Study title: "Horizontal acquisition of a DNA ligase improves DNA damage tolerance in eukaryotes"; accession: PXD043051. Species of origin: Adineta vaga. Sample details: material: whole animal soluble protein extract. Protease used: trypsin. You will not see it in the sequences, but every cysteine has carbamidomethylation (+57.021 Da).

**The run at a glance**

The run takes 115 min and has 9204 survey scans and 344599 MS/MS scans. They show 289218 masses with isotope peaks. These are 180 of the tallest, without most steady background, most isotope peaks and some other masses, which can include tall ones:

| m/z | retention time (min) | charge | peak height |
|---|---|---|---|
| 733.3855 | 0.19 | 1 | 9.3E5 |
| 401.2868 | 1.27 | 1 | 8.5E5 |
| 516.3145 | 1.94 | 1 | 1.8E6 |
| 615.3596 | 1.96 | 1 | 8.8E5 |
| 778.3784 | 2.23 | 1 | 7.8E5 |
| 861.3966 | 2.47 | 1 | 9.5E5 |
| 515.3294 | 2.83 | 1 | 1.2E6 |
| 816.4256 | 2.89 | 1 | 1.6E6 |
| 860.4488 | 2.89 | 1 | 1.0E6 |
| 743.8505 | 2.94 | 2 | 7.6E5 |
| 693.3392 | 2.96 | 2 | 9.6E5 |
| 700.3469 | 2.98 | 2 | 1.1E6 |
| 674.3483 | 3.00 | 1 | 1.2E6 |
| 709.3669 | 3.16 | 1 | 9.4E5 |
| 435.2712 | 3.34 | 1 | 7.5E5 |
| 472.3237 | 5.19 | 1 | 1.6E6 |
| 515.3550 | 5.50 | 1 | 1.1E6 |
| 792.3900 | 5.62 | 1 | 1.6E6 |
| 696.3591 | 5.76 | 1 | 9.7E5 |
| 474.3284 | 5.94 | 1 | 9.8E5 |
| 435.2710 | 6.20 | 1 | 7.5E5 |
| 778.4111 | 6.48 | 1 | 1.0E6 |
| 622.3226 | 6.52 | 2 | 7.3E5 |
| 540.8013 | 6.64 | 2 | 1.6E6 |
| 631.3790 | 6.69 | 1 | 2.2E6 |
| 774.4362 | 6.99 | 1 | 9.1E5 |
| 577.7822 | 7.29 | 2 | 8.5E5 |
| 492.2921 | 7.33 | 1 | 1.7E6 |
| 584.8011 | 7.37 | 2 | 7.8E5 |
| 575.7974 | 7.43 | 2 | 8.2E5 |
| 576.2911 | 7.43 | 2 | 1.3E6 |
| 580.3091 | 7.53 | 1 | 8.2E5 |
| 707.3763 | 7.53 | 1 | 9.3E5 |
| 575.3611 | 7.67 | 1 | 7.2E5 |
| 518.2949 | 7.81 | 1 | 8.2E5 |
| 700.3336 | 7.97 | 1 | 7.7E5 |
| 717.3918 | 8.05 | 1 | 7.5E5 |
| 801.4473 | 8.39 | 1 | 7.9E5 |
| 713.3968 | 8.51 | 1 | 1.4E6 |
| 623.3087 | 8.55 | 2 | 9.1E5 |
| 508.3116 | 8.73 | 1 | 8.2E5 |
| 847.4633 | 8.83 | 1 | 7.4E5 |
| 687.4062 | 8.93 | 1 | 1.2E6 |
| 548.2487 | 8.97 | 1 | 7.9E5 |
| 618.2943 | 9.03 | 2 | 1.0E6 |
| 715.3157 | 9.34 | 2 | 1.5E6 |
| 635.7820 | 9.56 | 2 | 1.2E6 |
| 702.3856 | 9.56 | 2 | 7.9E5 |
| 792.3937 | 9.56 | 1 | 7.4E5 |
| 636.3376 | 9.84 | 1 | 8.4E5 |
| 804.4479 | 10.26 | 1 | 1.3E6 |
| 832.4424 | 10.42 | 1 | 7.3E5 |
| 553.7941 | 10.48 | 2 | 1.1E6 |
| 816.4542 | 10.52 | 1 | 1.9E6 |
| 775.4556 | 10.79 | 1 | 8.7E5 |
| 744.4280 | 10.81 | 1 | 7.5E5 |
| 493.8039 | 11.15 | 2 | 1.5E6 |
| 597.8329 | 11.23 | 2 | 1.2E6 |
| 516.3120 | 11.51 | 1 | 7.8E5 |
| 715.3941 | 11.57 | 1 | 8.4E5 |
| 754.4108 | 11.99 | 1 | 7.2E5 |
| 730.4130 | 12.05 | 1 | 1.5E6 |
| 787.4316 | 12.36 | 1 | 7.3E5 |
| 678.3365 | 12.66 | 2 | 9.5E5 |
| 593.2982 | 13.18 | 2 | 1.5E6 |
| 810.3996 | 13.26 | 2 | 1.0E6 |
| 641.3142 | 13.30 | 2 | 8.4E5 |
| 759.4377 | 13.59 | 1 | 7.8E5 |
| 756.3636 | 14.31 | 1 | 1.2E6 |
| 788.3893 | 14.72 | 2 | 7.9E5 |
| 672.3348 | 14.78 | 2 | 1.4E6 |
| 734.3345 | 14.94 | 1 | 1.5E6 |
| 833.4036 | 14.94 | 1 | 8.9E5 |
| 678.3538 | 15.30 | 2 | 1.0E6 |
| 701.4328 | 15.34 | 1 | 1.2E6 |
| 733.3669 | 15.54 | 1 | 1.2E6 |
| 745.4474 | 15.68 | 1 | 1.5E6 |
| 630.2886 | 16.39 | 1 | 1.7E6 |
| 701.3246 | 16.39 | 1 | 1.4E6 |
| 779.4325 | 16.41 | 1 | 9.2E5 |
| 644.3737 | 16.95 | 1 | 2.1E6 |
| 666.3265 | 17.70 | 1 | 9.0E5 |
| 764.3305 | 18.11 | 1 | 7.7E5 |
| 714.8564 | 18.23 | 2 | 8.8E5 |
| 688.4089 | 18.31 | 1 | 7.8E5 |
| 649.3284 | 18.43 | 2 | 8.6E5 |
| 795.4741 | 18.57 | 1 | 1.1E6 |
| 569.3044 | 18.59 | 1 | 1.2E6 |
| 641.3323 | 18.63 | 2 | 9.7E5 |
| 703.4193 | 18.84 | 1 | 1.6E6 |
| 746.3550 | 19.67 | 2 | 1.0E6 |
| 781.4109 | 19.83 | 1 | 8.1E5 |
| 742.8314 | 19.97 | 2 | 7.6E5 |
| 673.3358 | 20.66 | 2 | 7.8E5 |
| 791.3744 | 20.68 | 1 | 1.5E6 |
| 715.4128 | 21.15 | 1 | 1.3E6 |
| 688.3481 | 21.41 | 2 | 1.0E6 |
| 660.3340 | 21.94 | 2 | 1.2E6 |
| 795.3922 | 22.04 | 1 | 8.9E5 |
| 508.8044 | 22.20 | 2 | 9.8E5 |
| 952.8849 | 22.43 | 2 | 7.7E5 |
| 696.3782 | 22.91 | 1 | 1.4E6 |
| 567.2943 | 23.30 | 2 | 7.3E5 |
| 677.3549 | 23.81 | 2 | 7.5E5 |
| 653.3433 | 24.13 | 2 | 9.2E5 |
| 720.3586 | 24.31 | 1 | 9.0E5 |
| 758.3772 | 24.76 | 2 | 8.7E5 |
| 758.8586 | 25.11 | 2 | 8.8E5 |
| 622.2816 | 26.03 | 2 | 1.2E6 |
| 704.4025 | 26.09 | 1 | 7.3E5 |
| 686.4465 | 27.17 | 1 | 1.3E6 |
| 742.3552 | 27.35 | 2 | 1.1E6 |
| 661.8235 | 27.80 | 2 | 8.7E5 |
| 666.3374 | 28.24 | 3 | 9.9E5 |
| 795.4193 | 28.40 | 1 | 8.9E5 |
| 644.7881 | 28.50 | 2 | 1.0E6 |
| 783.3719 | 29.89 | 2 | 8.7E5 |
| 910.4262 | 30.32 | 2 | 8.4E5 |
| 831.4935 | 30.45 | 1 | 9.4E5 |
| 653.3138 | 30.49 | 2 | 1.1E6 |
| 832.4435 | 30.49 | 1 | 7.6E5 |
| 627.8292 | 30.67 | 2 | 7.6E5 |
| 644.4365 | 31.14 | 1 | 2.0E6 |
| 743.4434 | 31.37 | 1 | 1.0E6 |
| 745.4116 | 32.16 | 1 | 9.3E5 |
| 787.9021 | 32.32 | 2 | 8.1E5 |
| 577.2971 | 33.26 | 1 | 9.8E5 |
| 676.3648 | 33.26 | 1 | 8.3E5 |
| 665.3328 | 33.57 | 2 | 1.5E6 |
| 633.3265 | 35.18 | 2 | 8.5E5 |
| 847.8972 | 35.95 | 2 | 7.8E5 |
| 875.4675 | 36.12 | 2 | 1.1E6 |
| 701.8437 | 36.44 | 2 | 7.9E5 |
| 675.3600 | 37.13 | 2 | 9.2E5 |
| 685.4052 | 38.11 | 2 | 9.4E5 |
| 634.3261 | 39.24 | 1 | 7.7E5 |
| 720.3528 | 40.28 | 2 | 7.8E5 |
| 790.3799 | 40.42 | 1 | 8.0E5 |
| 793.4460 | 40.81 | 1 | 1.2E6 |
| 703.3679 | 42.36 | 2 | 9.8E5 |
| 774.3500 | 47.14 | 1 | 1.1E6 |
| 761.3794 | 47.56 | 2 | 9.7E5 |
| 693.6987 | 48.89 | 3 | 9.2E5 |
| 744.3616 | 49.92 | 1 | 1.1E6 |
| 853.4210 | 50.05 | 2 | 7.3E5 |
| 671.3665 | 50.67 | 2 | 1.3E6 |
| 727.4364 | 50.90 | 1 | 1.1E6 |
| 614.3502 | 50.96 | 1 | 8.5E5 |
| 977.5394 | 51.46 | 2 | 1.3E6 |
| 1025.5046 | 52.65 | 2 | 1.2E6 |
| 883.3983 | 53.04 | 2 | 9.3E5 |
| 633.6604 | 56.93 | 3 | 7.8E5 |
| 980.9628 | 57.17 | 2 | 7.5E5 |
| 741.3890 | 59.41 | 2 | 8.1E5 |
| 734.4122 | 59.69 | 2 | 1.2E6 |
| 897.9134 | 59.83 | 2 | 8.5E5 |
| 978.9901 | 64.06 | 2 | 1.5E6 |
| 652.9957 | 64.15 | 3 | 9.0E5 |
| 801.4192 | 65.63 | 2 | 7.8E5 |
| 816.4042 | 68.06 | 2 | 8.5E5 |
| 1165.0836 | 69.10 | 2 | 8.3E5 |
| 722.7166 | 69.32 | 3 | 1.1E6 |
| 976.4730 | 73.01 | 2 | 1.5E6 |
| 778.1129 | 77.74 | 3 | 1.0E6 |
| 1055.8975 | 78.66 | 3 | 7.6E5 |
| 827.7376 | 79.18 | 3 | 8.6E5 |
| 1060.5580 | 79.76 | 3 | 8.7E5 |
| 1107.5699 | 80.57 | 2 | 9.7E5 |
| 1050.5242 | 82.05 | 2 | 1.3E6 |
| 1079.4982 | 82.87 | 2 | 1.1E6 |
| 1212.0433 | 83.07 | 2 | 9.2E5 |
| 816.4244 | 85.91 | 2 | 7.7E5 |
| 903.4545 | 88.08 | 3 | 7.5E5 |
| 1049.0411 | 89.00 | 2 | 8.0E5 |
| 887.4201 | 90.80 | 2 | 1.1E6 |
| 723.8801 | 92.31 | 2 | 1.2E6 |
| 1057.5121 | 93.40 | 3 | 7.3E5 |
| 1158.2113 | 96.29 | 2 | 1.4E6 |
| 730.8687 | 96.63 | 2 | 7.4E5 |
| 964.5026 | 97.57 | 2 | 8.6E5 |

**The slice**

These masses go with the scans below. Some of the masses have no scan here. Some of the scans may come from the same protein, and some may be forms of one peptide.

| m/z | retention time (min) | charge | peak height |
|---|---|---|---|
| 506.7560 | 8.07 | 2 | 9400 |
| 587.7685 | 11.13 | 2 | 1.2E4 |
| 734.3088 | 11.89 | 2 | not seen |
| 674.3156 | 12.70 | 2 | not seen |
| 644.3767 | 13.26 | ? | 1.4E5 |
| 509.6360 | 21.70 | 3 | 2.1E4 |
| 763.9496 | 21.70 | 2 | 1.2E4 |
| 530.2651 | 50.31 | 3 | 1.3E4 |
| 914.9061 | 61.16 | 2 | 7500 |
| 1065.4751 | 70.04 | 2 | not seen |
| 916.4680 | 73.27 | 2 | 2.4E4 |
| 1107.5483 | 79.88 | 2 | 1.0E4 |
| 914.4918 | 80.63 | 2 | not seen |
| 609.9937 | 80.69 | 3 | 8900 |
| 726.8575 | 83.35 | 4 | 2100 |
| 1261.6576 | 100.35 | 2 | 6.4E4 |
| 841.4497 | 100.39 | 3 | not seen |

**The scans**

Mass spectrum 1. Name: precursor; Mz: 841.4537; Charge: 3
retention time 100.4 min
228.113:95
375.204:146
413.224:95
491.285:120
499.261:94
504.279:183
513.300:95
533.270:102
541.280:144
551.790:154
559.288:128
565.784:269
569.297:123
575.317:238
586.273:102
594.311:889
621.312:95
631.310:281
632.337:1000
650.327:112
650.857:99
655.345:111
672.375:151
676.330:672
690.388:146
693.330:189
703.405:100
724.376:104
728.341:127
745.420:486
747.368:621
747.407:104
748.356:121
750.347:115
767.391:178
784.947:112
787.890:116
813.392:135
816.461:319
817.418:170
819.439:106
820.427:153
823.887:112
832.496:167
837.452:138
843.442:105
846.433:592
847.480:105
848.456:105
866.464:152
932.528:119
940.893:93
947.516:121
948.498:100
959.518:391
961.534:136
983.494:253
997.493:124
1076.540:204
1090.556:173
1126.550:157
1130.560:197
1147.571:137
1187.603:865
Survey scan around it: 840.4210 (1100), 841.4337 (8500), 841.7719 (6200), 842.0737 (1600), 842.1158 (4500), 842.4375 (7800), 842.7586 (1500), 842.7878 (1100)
Candidates:
* NFLTTLFLSQGIPMLVAGDELSR | confident
Fragment ions: y11²⁺ at 594.311, y11 at 1187.603, y6 at 676.330, y7 at 747.368, y8 at 846.433, y9 at 959.518, y4 at 504.279, y10 at 1090.556, b7-NH3 at 820.427, b6-H2O at 672.375, b6 at 690.388, b3 at 375.204, b7 at 837.452, b5-H2O at 559.288, b8-H2O at 932.528, b7-H2O at 819.439, y16²⁺ at 843.442, y12²⁺ at 650.857

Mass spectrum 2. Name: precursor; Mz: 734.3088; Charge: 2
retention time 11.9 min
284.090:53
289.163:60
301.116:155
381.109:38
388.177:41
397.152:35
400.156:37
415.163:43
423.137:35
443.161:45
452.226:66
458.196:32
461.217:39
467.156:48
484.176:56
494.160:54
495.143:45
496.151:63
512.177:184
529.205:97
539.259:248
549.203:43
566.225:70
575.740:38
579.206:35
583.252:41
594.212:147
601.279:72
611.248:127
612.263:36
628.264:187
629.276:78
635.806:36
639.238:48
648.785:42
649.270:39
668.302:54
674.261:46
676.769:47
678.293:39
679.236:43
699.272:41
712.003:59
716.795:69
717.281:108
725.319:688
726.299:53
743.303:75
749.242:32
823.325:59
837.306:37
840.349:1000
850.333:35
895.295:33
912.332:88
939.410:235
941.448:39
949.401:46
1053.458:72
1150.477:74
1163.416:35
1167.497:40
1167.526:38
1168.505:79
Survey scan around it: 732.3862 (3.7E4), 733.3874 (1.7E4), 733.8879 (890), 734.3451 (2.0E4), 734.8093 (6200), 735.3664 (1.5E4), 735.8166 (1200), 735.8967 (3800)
Candidates:
* NGENNVDGESYNR | confident
Fragment ions: y7 at 840.349, y6 at 725.319, y4 at 539.259, y8 at 939.410, b6 at 628.264, b5-NH3 at 512.177, b3 at 301.116, b6-NH3 at 611.248, b5 at 529.205, b9-NH3 at 912.332, b7 at 743.303, y10-NH3 at 1150.477, y9 at 1053.458, y3 at 452.226, y2 at 289.163, y7-NH3 at 823.325, y5 at 668.302, b3-NH3 at 284.090, b4 at 415.163, y11²⁺ at 648.785, y10 at 1167.497, y10-NH3²⁺ at 575.740, b4-H2O at 397.152

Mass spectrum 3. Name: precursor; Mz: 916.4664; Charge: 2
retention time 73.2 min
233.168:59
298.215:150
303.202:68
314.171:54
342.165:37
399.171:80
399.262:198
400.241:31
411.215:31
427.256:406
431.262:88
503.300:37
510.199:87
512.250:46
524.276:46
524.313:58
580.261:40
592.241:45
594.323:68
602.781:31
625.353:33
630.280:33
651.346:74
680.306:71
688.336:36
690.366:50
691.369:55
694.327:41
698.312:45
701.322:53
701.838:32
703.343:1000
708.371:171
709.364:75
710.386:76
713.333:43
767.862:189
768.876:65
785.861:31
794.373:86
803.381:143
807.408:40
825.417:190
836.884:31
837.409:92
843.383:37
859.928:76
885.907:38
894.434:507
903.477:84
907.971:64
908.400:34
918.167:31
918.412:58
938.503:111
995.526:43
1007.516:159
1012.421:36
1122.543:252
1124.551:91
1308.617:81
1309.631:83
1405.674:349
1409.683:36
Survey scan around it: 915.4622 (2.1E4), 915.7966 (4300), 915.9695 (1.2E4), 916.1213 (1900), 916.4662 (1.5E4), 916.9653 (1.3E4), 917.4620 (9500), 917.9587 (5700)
Candidates:
* LLAEPWDLGEGGYQVGK | confident
Fragment ions: y13²⁺ at 703.343, y9 at 894.434, b4 at 427.256, y13 at 1405.674, y11 at 1122.543, a4 at 399.262, b7 at 825.417, y14²⁺ at 767.862, y7 at 708.371, y10 at 1007.516, b3 at 298.215, y15²⁺ at 803.381, b8 at 938.503, y8 at 837.409, b10 at 1124.551, y4 at 431.262, y15-H2O²⁺ at 794.373, y12+i at 1309.631, y12 at 1308.617, y16²⁺ at 859.928, b6 at 710.386, y6 at 651.346, y3 at 303.202, y5 at 594.323, b5 at 524.313, LAE internal at 314.171, PWDL internal at 512.250, PWDLGE internal at 698.312, b9 at 995.526, y13-H2O²⁺ at 694.327, b7-H2O at 807.408

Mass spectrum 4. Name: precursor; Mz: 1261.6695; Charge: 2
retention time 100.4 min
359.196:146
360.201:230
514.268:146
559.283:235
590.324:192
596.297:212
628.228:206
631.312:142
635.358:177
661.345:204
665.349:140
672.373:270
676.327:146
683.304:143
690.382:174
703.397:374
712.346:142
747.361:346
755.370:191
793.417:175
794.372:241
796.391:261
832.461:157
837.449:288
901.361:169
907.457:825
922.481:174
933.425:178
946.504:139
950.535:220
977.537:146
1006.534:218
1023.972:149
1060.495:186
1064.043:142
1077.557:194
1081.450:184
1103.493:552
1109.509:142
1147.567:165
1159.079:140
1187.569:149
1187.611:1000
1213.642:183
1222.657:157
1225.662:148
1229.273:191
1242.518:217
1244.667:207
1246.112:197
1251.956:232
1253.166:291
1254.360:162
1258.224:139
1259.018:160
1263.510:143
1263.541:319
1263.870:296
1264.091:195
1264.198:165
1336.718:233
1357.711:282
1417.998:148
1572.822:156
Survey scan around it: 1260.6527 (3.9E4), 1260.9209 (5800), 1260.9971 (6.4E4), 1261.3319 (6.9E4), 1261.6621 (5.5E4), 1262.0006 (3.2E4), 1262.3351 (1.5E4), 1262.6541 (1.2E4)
The same neutral mass as scan 1, at another charge and at about the same time. Shared peaks include that scan's b6, b7, y6, y7 and y11.
Candidates:
* NFLTTLFLSQGIPMLVAGDELSR | fairly confident
Fragment ions: y11 at 1187.611, y7 at 747.361, parent-NH3²⁺ at 1253.166, b7 at 837.449, y13 at 1357.711, b6-H2O at 672.373, b5-H2O at 559.283, b8 at 950.535, b6 at 690.382, b11 at 1222.657, y15 at 1572.822, y6 at 676.327

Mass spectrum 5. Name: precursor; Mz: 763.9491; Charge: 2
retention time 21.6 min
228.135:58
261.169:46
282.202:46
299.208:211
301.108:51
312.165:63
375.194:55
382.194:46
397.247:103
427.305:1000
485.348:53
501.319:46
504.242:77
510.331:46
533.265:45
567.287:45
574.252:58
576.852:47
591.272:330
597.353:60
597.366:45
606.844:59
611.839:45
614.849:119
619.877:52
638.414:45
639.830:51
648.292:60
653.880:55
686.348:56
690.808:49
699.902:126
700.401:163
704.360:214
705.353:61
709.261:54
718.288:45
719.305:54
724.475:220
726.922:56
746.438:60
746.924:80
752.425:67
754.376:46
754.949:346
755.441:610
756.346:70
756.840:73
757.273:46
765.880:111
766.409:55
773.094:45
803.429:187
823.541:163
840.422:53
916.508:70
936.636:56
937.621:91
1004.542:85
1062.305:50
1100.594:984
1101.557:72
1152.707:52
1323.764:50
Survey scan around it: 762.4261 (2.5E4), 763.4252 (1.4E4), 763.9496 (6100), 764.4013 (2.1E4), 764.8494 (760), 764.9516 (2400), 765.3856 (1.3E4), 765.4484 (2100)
Candidates:
* NIKPRLVISENGGK selected as M+2 | fairly confident
Fragment ions: y6 at 591.272, y7 at 704.360, y8 at 803.429, y5 at 504.242, y9 at 916.508, y6-NH3 at 574.252, b2 at 228.135, y7-H2O at 686.348, y4 at 375.194

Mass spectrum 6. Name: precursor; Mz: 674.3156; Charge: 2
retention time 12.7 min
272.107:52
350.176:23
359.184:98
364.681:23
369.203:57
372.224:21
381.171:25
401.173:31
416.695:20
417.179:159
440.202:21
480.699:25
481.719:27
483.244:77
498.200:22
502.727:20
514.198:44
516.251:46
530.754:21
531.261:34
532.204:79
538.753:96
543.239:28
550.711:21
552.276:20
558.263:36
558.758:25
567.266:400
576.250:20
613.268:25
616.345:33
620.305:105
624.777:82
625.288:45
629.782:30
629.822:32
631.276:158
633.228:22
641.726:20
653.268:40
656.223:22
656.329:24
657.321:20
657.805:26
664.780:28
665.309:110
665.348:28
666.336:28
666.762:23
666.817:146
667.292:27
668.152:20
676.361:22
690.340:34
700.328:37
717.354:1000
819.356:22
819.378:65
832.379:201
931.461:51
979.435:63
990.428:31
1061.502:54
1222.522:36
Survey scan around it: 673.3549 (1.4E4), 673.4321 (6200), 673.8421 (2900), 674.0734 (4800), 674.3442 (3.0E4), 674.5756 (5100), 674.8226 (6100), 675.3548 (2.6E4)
Candidates:
* VDGPFDPHNGHR | confident
Fragment ions: y6 at 717.354, y10²⁺ at 567.266, y7 at 832.379, DGPF internal at 417.179, b6 at 631.276, parent-H2O²⁺ at 665.309, y5 at 620.305, y6²⁺ at 359.184, y9²⁺ at 538.753, y11²⁺ at 624.777, y4 at 483.244, b9 at 979.435, y3 at 369.203, b5 at 516.251, y6-NH3 at 700.328, y10-H2O²⁺ at 558.263, y8-NH3²⁺ at 481.719, b6-H2O at 613.268, y10-NH3²⁺ at 558.758, y7²⁺ at 416.695

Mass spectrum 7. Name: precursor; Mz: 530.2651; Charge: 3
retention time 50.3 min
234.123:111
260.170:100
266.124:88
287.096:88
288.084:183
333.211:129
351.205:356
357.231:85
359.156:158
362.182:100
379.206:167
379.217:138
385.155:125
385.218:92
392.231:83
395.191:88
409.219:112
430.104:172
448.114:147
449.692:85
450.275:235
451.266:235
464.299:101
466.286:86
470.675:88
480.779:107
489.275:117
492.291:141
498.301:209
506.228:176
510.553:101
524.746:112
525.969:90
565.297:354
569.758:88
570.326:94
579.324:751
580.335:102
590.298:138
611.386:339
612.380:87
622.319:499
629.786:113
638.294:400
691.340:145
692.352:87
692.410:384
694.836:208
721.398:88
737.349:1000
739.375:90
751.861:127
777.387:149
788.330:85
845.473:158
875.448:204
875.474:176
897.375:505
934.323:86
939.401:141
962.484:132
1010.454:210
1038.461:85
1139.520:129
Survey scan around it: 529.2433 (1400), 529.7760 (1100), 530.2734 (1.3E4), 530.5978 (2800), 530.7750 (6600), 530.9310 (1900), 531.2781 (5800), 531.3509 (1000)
Candidates:
* MSNTSQTFIQYLR | doubtful
Fragment ions: y4 at 579.324, b8 at 897.375, y5 at 692.410, y3 at 451.266, b9 at 1010.454

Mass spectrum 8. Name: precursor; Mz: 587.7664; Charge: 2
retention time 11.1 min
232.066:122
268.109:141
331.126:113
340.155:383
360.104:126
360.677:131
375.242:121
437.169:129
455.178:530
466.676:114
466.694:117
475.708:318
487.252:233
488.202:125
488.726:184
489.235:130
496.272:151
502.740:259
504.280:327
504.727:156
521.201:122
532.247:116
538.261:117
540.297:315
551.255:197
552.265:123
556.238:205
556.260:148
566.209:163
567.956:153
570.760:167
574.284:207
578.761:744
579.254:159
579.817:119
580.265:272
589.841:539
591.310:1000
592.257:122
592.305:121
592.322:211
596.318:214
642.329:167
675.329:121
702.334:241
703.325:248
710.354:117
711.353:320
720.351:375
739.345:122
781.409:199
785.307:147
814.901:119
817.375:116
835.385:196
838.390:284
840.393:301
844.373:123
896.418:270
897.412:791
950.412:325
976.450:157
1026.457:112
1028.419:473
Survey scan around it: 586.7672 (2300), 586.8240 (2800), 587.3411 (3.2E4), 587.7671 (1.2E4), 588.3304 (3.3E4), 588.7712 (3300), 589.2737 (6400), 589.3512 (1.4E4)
Candidates: not identified

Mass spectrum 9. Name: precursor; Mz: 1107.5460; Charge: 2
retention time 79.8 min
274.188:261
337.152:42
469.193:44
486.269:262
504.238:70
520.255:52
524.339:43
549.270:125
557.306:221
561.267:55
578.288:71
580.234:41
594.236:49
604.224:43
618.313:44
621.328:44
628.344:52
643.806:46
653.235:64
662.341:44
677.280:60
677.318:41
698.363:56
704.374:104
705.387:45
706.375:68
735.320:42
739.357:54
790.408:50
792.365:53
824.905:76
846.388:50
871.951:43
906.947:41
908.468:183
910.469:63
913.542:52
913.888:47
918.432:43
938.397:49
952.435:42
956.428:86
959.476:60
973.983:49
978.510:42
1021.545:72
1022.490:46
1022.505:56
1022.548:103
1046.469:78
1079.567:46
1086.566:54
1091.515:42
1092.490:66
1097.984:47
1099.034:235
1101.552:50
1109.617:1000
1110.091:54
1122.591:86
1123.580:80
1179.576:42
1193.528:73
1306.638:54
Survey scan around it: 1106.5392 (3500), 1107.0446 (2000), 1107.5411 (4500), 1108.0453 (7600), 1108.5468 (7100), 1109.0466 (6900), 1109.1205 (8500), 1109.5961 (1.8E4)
Candidates:
* GLTNYWGYHTIGFFAPDVR | confident
Fragment ions: y4 at 486.269, y2 at 274.188, parent-NH3²⁺ at 1099.034, y5 at 557.306, y8 at 908.468, b5 at 549.270, y6 at 704.374, y10 at 1122.591, y14-NH3²⁺ at 824.905, b10 at 1193.528, y9 at 1021.545, b9 at 1092.490, b11 at 1306.638, b7 at 792.365, b8-NH3 at 938.397, y17²⁺ at 1022.490, y11-H2O²⁺ at 621.328

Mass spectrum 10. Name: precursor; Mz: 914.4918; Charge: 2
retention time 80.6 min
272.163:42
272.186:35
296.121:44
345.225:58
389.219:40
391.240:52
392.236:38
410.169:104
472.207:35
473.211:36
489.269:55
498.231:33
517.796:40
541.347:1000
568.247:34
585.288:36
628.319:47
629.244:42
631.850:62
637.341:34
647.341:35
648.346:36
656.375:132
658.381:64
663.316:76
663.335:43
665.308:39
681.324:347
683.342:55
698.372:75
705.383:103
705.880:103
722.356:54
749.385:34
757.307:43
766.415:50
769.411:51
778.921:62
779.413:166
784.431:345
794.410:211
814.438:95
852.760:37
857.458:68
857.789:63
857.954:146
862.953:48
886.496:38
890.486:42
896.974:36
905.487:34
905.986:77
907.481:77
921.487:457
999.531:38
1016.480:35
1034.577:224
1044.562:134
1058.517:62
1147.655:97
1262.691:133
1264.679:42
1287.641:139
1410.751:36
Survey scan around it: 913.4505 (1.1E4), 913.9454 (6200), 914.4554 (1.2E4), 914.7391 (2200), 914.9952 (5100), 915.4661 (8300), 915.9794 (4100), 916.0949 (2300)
Candidates:
* LSAFFDIIHQDPVIGR | confident
Fragment ions: y5 at 541.347, y8 at 921.487, b6 at 681.324, y7 at 784.431, y9 at 1034.577, b7 at 794.410, y15²⁺ at 857.954, b11 at 1287.641, b9 at 1044.562, y11 at 1262.691, y6 at 656.375, FFD internal at 410.169, y12²⁺+i at 705.880, y12²⁺ at 705.383, y10 at 1147.655, y14²⁺ at 814.438, b8 at 907.481, parent-NH3²⁺ at 905.986, b6-H2O at 663.316, y11²⁺ at 631.850, y13²⁺ at 778.921, y3 at 345.225, FDII internal at 489.269, y7-H2O at 766.415, b3 at 272.163, y9²⁺ at 517.796, parent-H2O²⁺ at 905.487

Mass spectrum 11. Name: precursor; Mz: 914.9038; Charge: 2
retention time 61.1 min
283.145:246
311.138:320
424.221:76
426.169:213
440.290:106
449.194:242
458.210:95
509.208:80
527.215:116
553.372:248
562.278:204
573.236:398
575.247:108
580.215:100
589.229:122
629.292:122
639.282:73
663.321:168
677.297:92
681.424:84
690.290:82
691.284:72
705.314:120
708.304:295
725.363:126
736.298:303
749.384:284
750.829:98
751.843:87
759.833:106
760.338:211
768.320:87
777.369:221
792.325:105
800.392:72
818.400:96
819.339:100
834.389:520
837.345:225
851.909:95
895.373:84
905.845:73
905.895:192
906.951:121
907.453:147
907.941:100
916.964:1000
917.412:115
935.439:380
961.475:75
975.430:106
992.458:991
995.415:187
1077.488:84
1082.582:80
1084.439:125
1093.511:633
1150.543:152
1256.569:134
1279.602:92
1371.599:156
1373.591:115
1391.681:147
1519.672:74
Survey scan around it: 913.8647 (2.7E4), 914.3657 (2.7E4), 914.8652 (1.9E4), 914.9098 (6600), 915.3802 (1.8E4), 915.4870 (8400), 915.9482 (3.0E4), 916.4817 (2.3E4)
Candidates:
* FYFDYTGTGNTLNCR | confident
Fragment ions: y9 at 992.458, y10 at 1093.511, y7 at 834.389, b4 at 573.236, y8 at 935.439, b2 at 311.138, b5 at 736.298, a5 at 708.304, a2 at 283.145, y3 at 449.194, b6 at 837.345, y6 at 777.369, YFD internal at 426.169, y6-NH3 at 760.338, y4 at 562.278, parent-H2O²⁺ at 905.895, b8 at 995.415, y5 at 663.321, y12 at 1371.599, y11 at 1256.569, YFDY internal at 589.229, FDYT internal at 527.215, y13²⁺ at 759.833, y9-NH3 at 975.430, b6-H2O at 819.339, y13-H2O²⁺ at 750.829, b3 at 458.210, y12-H2O²⁺ at 677.297

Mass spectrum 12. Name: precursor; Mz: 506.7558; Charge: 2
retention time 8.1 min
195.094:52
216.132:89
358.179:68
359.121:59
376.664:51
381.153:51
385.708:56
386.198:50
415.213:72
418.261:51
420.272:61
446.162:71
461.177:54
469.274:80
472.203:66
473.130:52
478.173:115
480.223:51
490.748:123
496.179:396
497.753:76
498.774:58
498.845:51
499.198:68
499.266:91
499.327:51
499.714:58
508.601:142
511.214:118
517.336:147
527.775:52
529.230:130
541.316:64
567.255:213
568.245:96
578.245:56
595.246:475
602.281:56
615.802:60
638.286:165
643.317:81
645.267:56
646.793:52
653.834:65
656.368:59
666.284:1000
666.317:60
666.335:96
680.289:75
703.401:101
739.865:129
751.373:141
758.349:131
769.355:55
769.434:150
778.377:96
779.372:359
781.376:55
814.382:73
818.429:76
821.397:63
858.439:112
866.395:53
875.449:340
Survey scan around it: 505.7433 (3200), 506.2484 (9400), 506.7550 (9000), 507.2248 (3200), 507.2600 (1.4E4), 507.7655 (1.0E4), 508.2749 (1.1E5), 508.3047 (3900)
Candidates:
* HGDADVALSK | confident
Fragment ions: b7 at 666.284, b6 at 595.246, b5 at 496.179, b8 at 779.372, y9 at 875.449, a6 at 567.255, a7 at 638.286, y5 at 517.336, a8 at 751.373, b5-H2O at 478.173, y7 at 703.401, y2-H2O at 216.132, parent-H2O²⁺ at 497.753, y8 at 818.429, GDAD internal at 359.121, b9 at 866.395, b4 at 381.153, y5-H2O at 499.327

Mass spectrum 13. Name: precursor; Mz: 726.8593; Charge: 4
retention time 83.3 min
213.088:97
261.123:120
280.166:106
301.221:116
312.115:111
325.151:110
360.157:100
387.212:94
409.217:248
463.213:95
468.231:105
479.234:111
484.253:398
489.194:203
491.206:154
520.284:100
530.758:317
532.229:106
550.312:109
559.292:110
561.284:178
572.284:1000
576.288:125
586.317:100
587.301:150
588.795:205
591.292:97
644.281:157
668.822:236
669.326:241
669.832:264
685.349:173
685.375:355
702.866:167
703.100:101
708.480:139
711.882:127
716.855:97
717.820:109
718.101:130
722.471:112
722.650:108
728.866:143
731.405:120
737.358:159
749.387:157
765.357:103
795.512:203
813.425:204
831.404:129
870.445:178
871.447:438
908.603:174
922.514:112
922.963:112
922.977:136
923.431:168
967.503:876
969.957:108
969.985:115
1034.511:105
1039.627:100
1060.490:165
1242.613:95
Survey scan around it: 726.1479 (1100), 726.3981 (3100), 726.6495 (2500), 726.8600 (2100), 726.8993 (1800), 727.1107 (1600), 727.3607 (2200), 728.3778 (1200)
Candidates:
* EQTHQIWHIYLPDFEPGQIYAYR | confident
Fragment ions: y4 at 572.284, y8 at 967.503, y8²⁺ at 484.253, y5 at 685.375, b8²⁺ at 530.758, b10²⁺+2i at 669.832, y3 at 409.217, b10²⁺+i at 669.326, b10²⁺ at 668.822, y6 at 813.425, y7 at 870.445, b7 at 923.431, b8 at 1060.490, b6 at 737.358, b9²⁺ at 587.301, b13²⁺ at 831.404, y15²⁺ at 922.963, IWHI internal at 550.312, PDF internal at 360.157, PD internal at 213.088, b11-NH3²⁺ at 716.855

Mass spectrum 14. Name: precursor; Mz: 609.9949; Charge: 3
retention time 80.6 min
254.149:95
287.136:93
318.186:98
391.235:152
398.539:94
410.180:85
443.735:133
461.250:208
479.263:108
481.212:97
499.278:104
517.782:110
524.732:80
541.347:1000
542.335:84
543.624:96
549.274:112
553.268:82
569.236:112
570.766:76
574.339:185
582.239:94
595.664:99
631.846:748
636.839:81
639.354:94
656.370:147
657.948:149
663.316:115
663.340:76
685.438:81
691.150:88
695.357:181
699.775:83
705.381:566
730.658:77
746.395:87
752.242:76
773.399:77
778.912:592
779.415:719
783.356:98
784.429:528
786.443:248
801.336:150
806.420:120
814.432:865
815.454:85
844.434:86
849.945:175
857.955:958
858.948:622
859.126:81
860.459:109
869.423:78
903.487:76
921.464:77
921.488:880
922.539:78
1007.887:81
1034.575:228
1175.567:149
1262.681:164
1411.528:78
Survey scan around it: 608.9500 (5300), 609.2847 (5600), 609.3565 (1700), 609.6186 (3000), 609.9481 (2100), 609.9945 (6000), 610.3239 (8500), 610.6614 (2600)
The same neutral mass as scan 10, at another charge and at about the same time. Shared peaks include that scan's y8, y9, y11, y11²⁺, y12²⁺, y13²⁺, y14²⁺ and y15²⁺.
Candidates:
* LSAFFDIIHQDPVIGR | confident
Fragment ions: y5 at 541.347, y15²⁺ at 857.955, y8 at 921.488, y14²⁺ at 814.432, y11²⁺ at 631.846, y13²⁺+i at 779.415, y13²⁺ at 778.912, y12²⁺ at 705.381, y7 at 784.429, y9 at 1034.575, y8²⁺ at 461.250, y10²⁺ at 574.339, y11 at 1262.681, y6 at 656.370, b6-H2O at 663.316, y9²⁺ at 517.782, DIIH internal at 479.263, b3-H2O at 254.149, y6-NH3 at 639.354, y8-H2O at 903.487

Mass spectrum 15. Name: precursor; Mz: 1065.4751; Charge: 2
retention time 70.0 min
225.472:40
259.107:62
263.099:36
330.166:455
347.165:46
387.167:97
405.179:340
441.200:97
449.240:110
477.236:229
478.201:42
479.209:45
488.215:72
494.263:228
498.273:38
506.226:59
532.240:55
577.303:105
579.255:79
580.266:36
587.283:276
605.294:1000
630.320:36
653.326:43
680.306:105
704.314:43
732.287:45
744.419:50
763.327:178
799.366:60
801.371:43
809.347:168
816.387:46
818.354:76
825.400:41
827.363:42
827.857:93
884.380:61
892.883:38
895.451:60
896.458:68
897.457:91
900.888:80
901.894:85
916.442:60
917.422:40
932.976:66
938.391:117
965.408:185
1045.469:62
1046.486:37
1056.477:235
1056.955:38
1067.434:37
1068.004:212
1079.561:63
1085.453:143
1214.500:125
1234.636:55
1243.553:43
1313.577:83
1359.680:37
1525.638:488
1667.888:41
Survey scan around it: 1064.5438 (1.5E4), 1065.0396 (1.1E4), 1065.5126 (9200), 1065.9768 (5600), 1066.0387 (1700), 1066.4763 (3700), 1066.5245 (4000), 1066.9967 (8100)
Candidates:
* TVEFQPDVEFEETTMDGR | confident
Fragment ions: b5 at 605.294, y13 at 1525.638, b3 at 330.166, EFQ internal at 405.179, b5-H2O at 587.283, parent-H2O²⁺ at 1056.477, b4 at 477.236, y16²⁺ at 965.408, y13²⁺ at 763.327, y7 at 809.347, y9 at 1085.453, y10 at 1214.500, y8 at 938.391, a4 at 449.240, y6 at 680.306, PDVE internal at 441.200, EFQ-H2O internal at 387.167, y11 at 1313.577, y15²⁺ at 900.888, y5 at 579.255, y14-H2O²⁺ at 818.354, FQPD internal at 488.215, b9 at 1045.469, b7-H2O at 799.366, b8 at 916.442, y3 at 347.165, y14²⁺ at 827.363, y4 at 478.201, parent-NH3²⁺ at 1056.955, y9-H2O at 1067.434

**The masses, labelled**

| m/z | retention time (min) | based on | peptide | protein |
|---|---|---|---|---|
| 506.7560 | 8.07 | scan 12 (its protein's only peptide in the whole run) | HGDADVALSK | Bardet-Biedl syndrome 4 (A0A813WZ65) (rests on one peptide) |
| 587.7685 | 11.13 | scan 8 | unassigned | - |
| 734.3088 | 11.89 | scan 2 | NGENNVDGESYNR | a variant or close relative of Glycosyl hydrolase family 13 catalytic domain-containing protein (A0A814PN48) |
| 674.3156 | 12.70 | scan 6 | VDGPFDPHNGHR | Glycosyl hydrolase family 13 catalytic domain-containing protein (A0A814PN48) |
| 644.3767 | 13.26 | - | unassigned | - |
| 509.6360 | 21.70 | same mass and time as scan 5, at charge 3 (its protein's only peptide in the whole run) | NIKPRLVISENGGK selected as M+2 | Uncharacterized protein (A0A815YNY1) (rests on one peptide) |
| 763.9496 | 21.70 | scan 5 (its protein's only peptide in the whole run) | NIKPRLVISENGGK selected as M+2 | Uncharacterized protein (A0A815YNY1) (rests on one peptide) |
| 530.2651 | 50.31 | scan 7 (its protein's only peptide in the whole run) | MSNTSQTFIQYLR (only a guess) | F-box domain-containing protein (A0A814WNQ3), if the peptide is right (rests on one peptide) |
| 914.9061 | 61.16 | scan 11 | FYFDYTGTGNTLNCR | Glycosyl hydrolase family 13 catalytic domain-containing protein (A0A814PN48) |
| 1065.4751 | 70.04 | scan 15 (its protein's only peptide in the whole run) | TVEFQPDVEFEETTMDGR | Uncharacterized protein (A0A815YNY1) (rests on one peptide) |
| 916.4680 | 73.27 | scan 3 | LLAEPWDLGEGGYQVGK | Glycosyl hydrolase family 13 catalytic domain-containing protein (A0A814PN48) |
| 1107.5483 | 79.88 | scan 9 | GLTNYWGYHTIGFFAPDVR | Glycosyl hydrolase family 13 catalytic domain-containing protein (A0A814PN48) |
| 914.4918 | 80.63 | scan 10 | LSAFFDIIHQDPVIGR | Glycosyl hydrolase family 13 catalytic domain-containing protein (A0A814PN48) |
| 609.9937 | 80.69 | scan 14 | LSAFFDIIHQDPVIGR | Glycosyl hydrolase family 13 catalytic domain-containing protein (A0A814PN48) |
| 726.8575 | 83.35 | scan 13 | EQTHQIWHIYLPDFEPGQIYAYR | Glycosyl hydrolase family 13 catalytic domain-containing protein (A0A814PN48) |
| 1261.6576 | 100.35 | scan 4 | NFLTTLFLSQGIPMLVAGDELSR | Glycosyl hydrolase family 13 catalytic domain-containing protein (A0A814PN48) |
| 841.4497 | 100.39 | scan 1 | NFLTTLFLSQGIPMLVAGDELSR | Glycosyl hydrolase family 13 catalytic domain-containing protein (A0A814PN48) |

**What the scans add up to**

- Scans 1, 2, 3, 4, 6, 9, 10, 11, 13 and 14: 8 peptides of Glycosyl hydrolase family 13 catalytic domain-containing protein (EDS130_LOCUS20369, A0A814PN48, Adineta ricciae) or of its close relatives.
- Scans 5 and 15: 2 peptides of Uncharacterized protein (XAT740_LOCUS44668, A0A815YNY1, Adineta ricciae). These scans cover residues 41-54 and 67-84 of its 140 residues.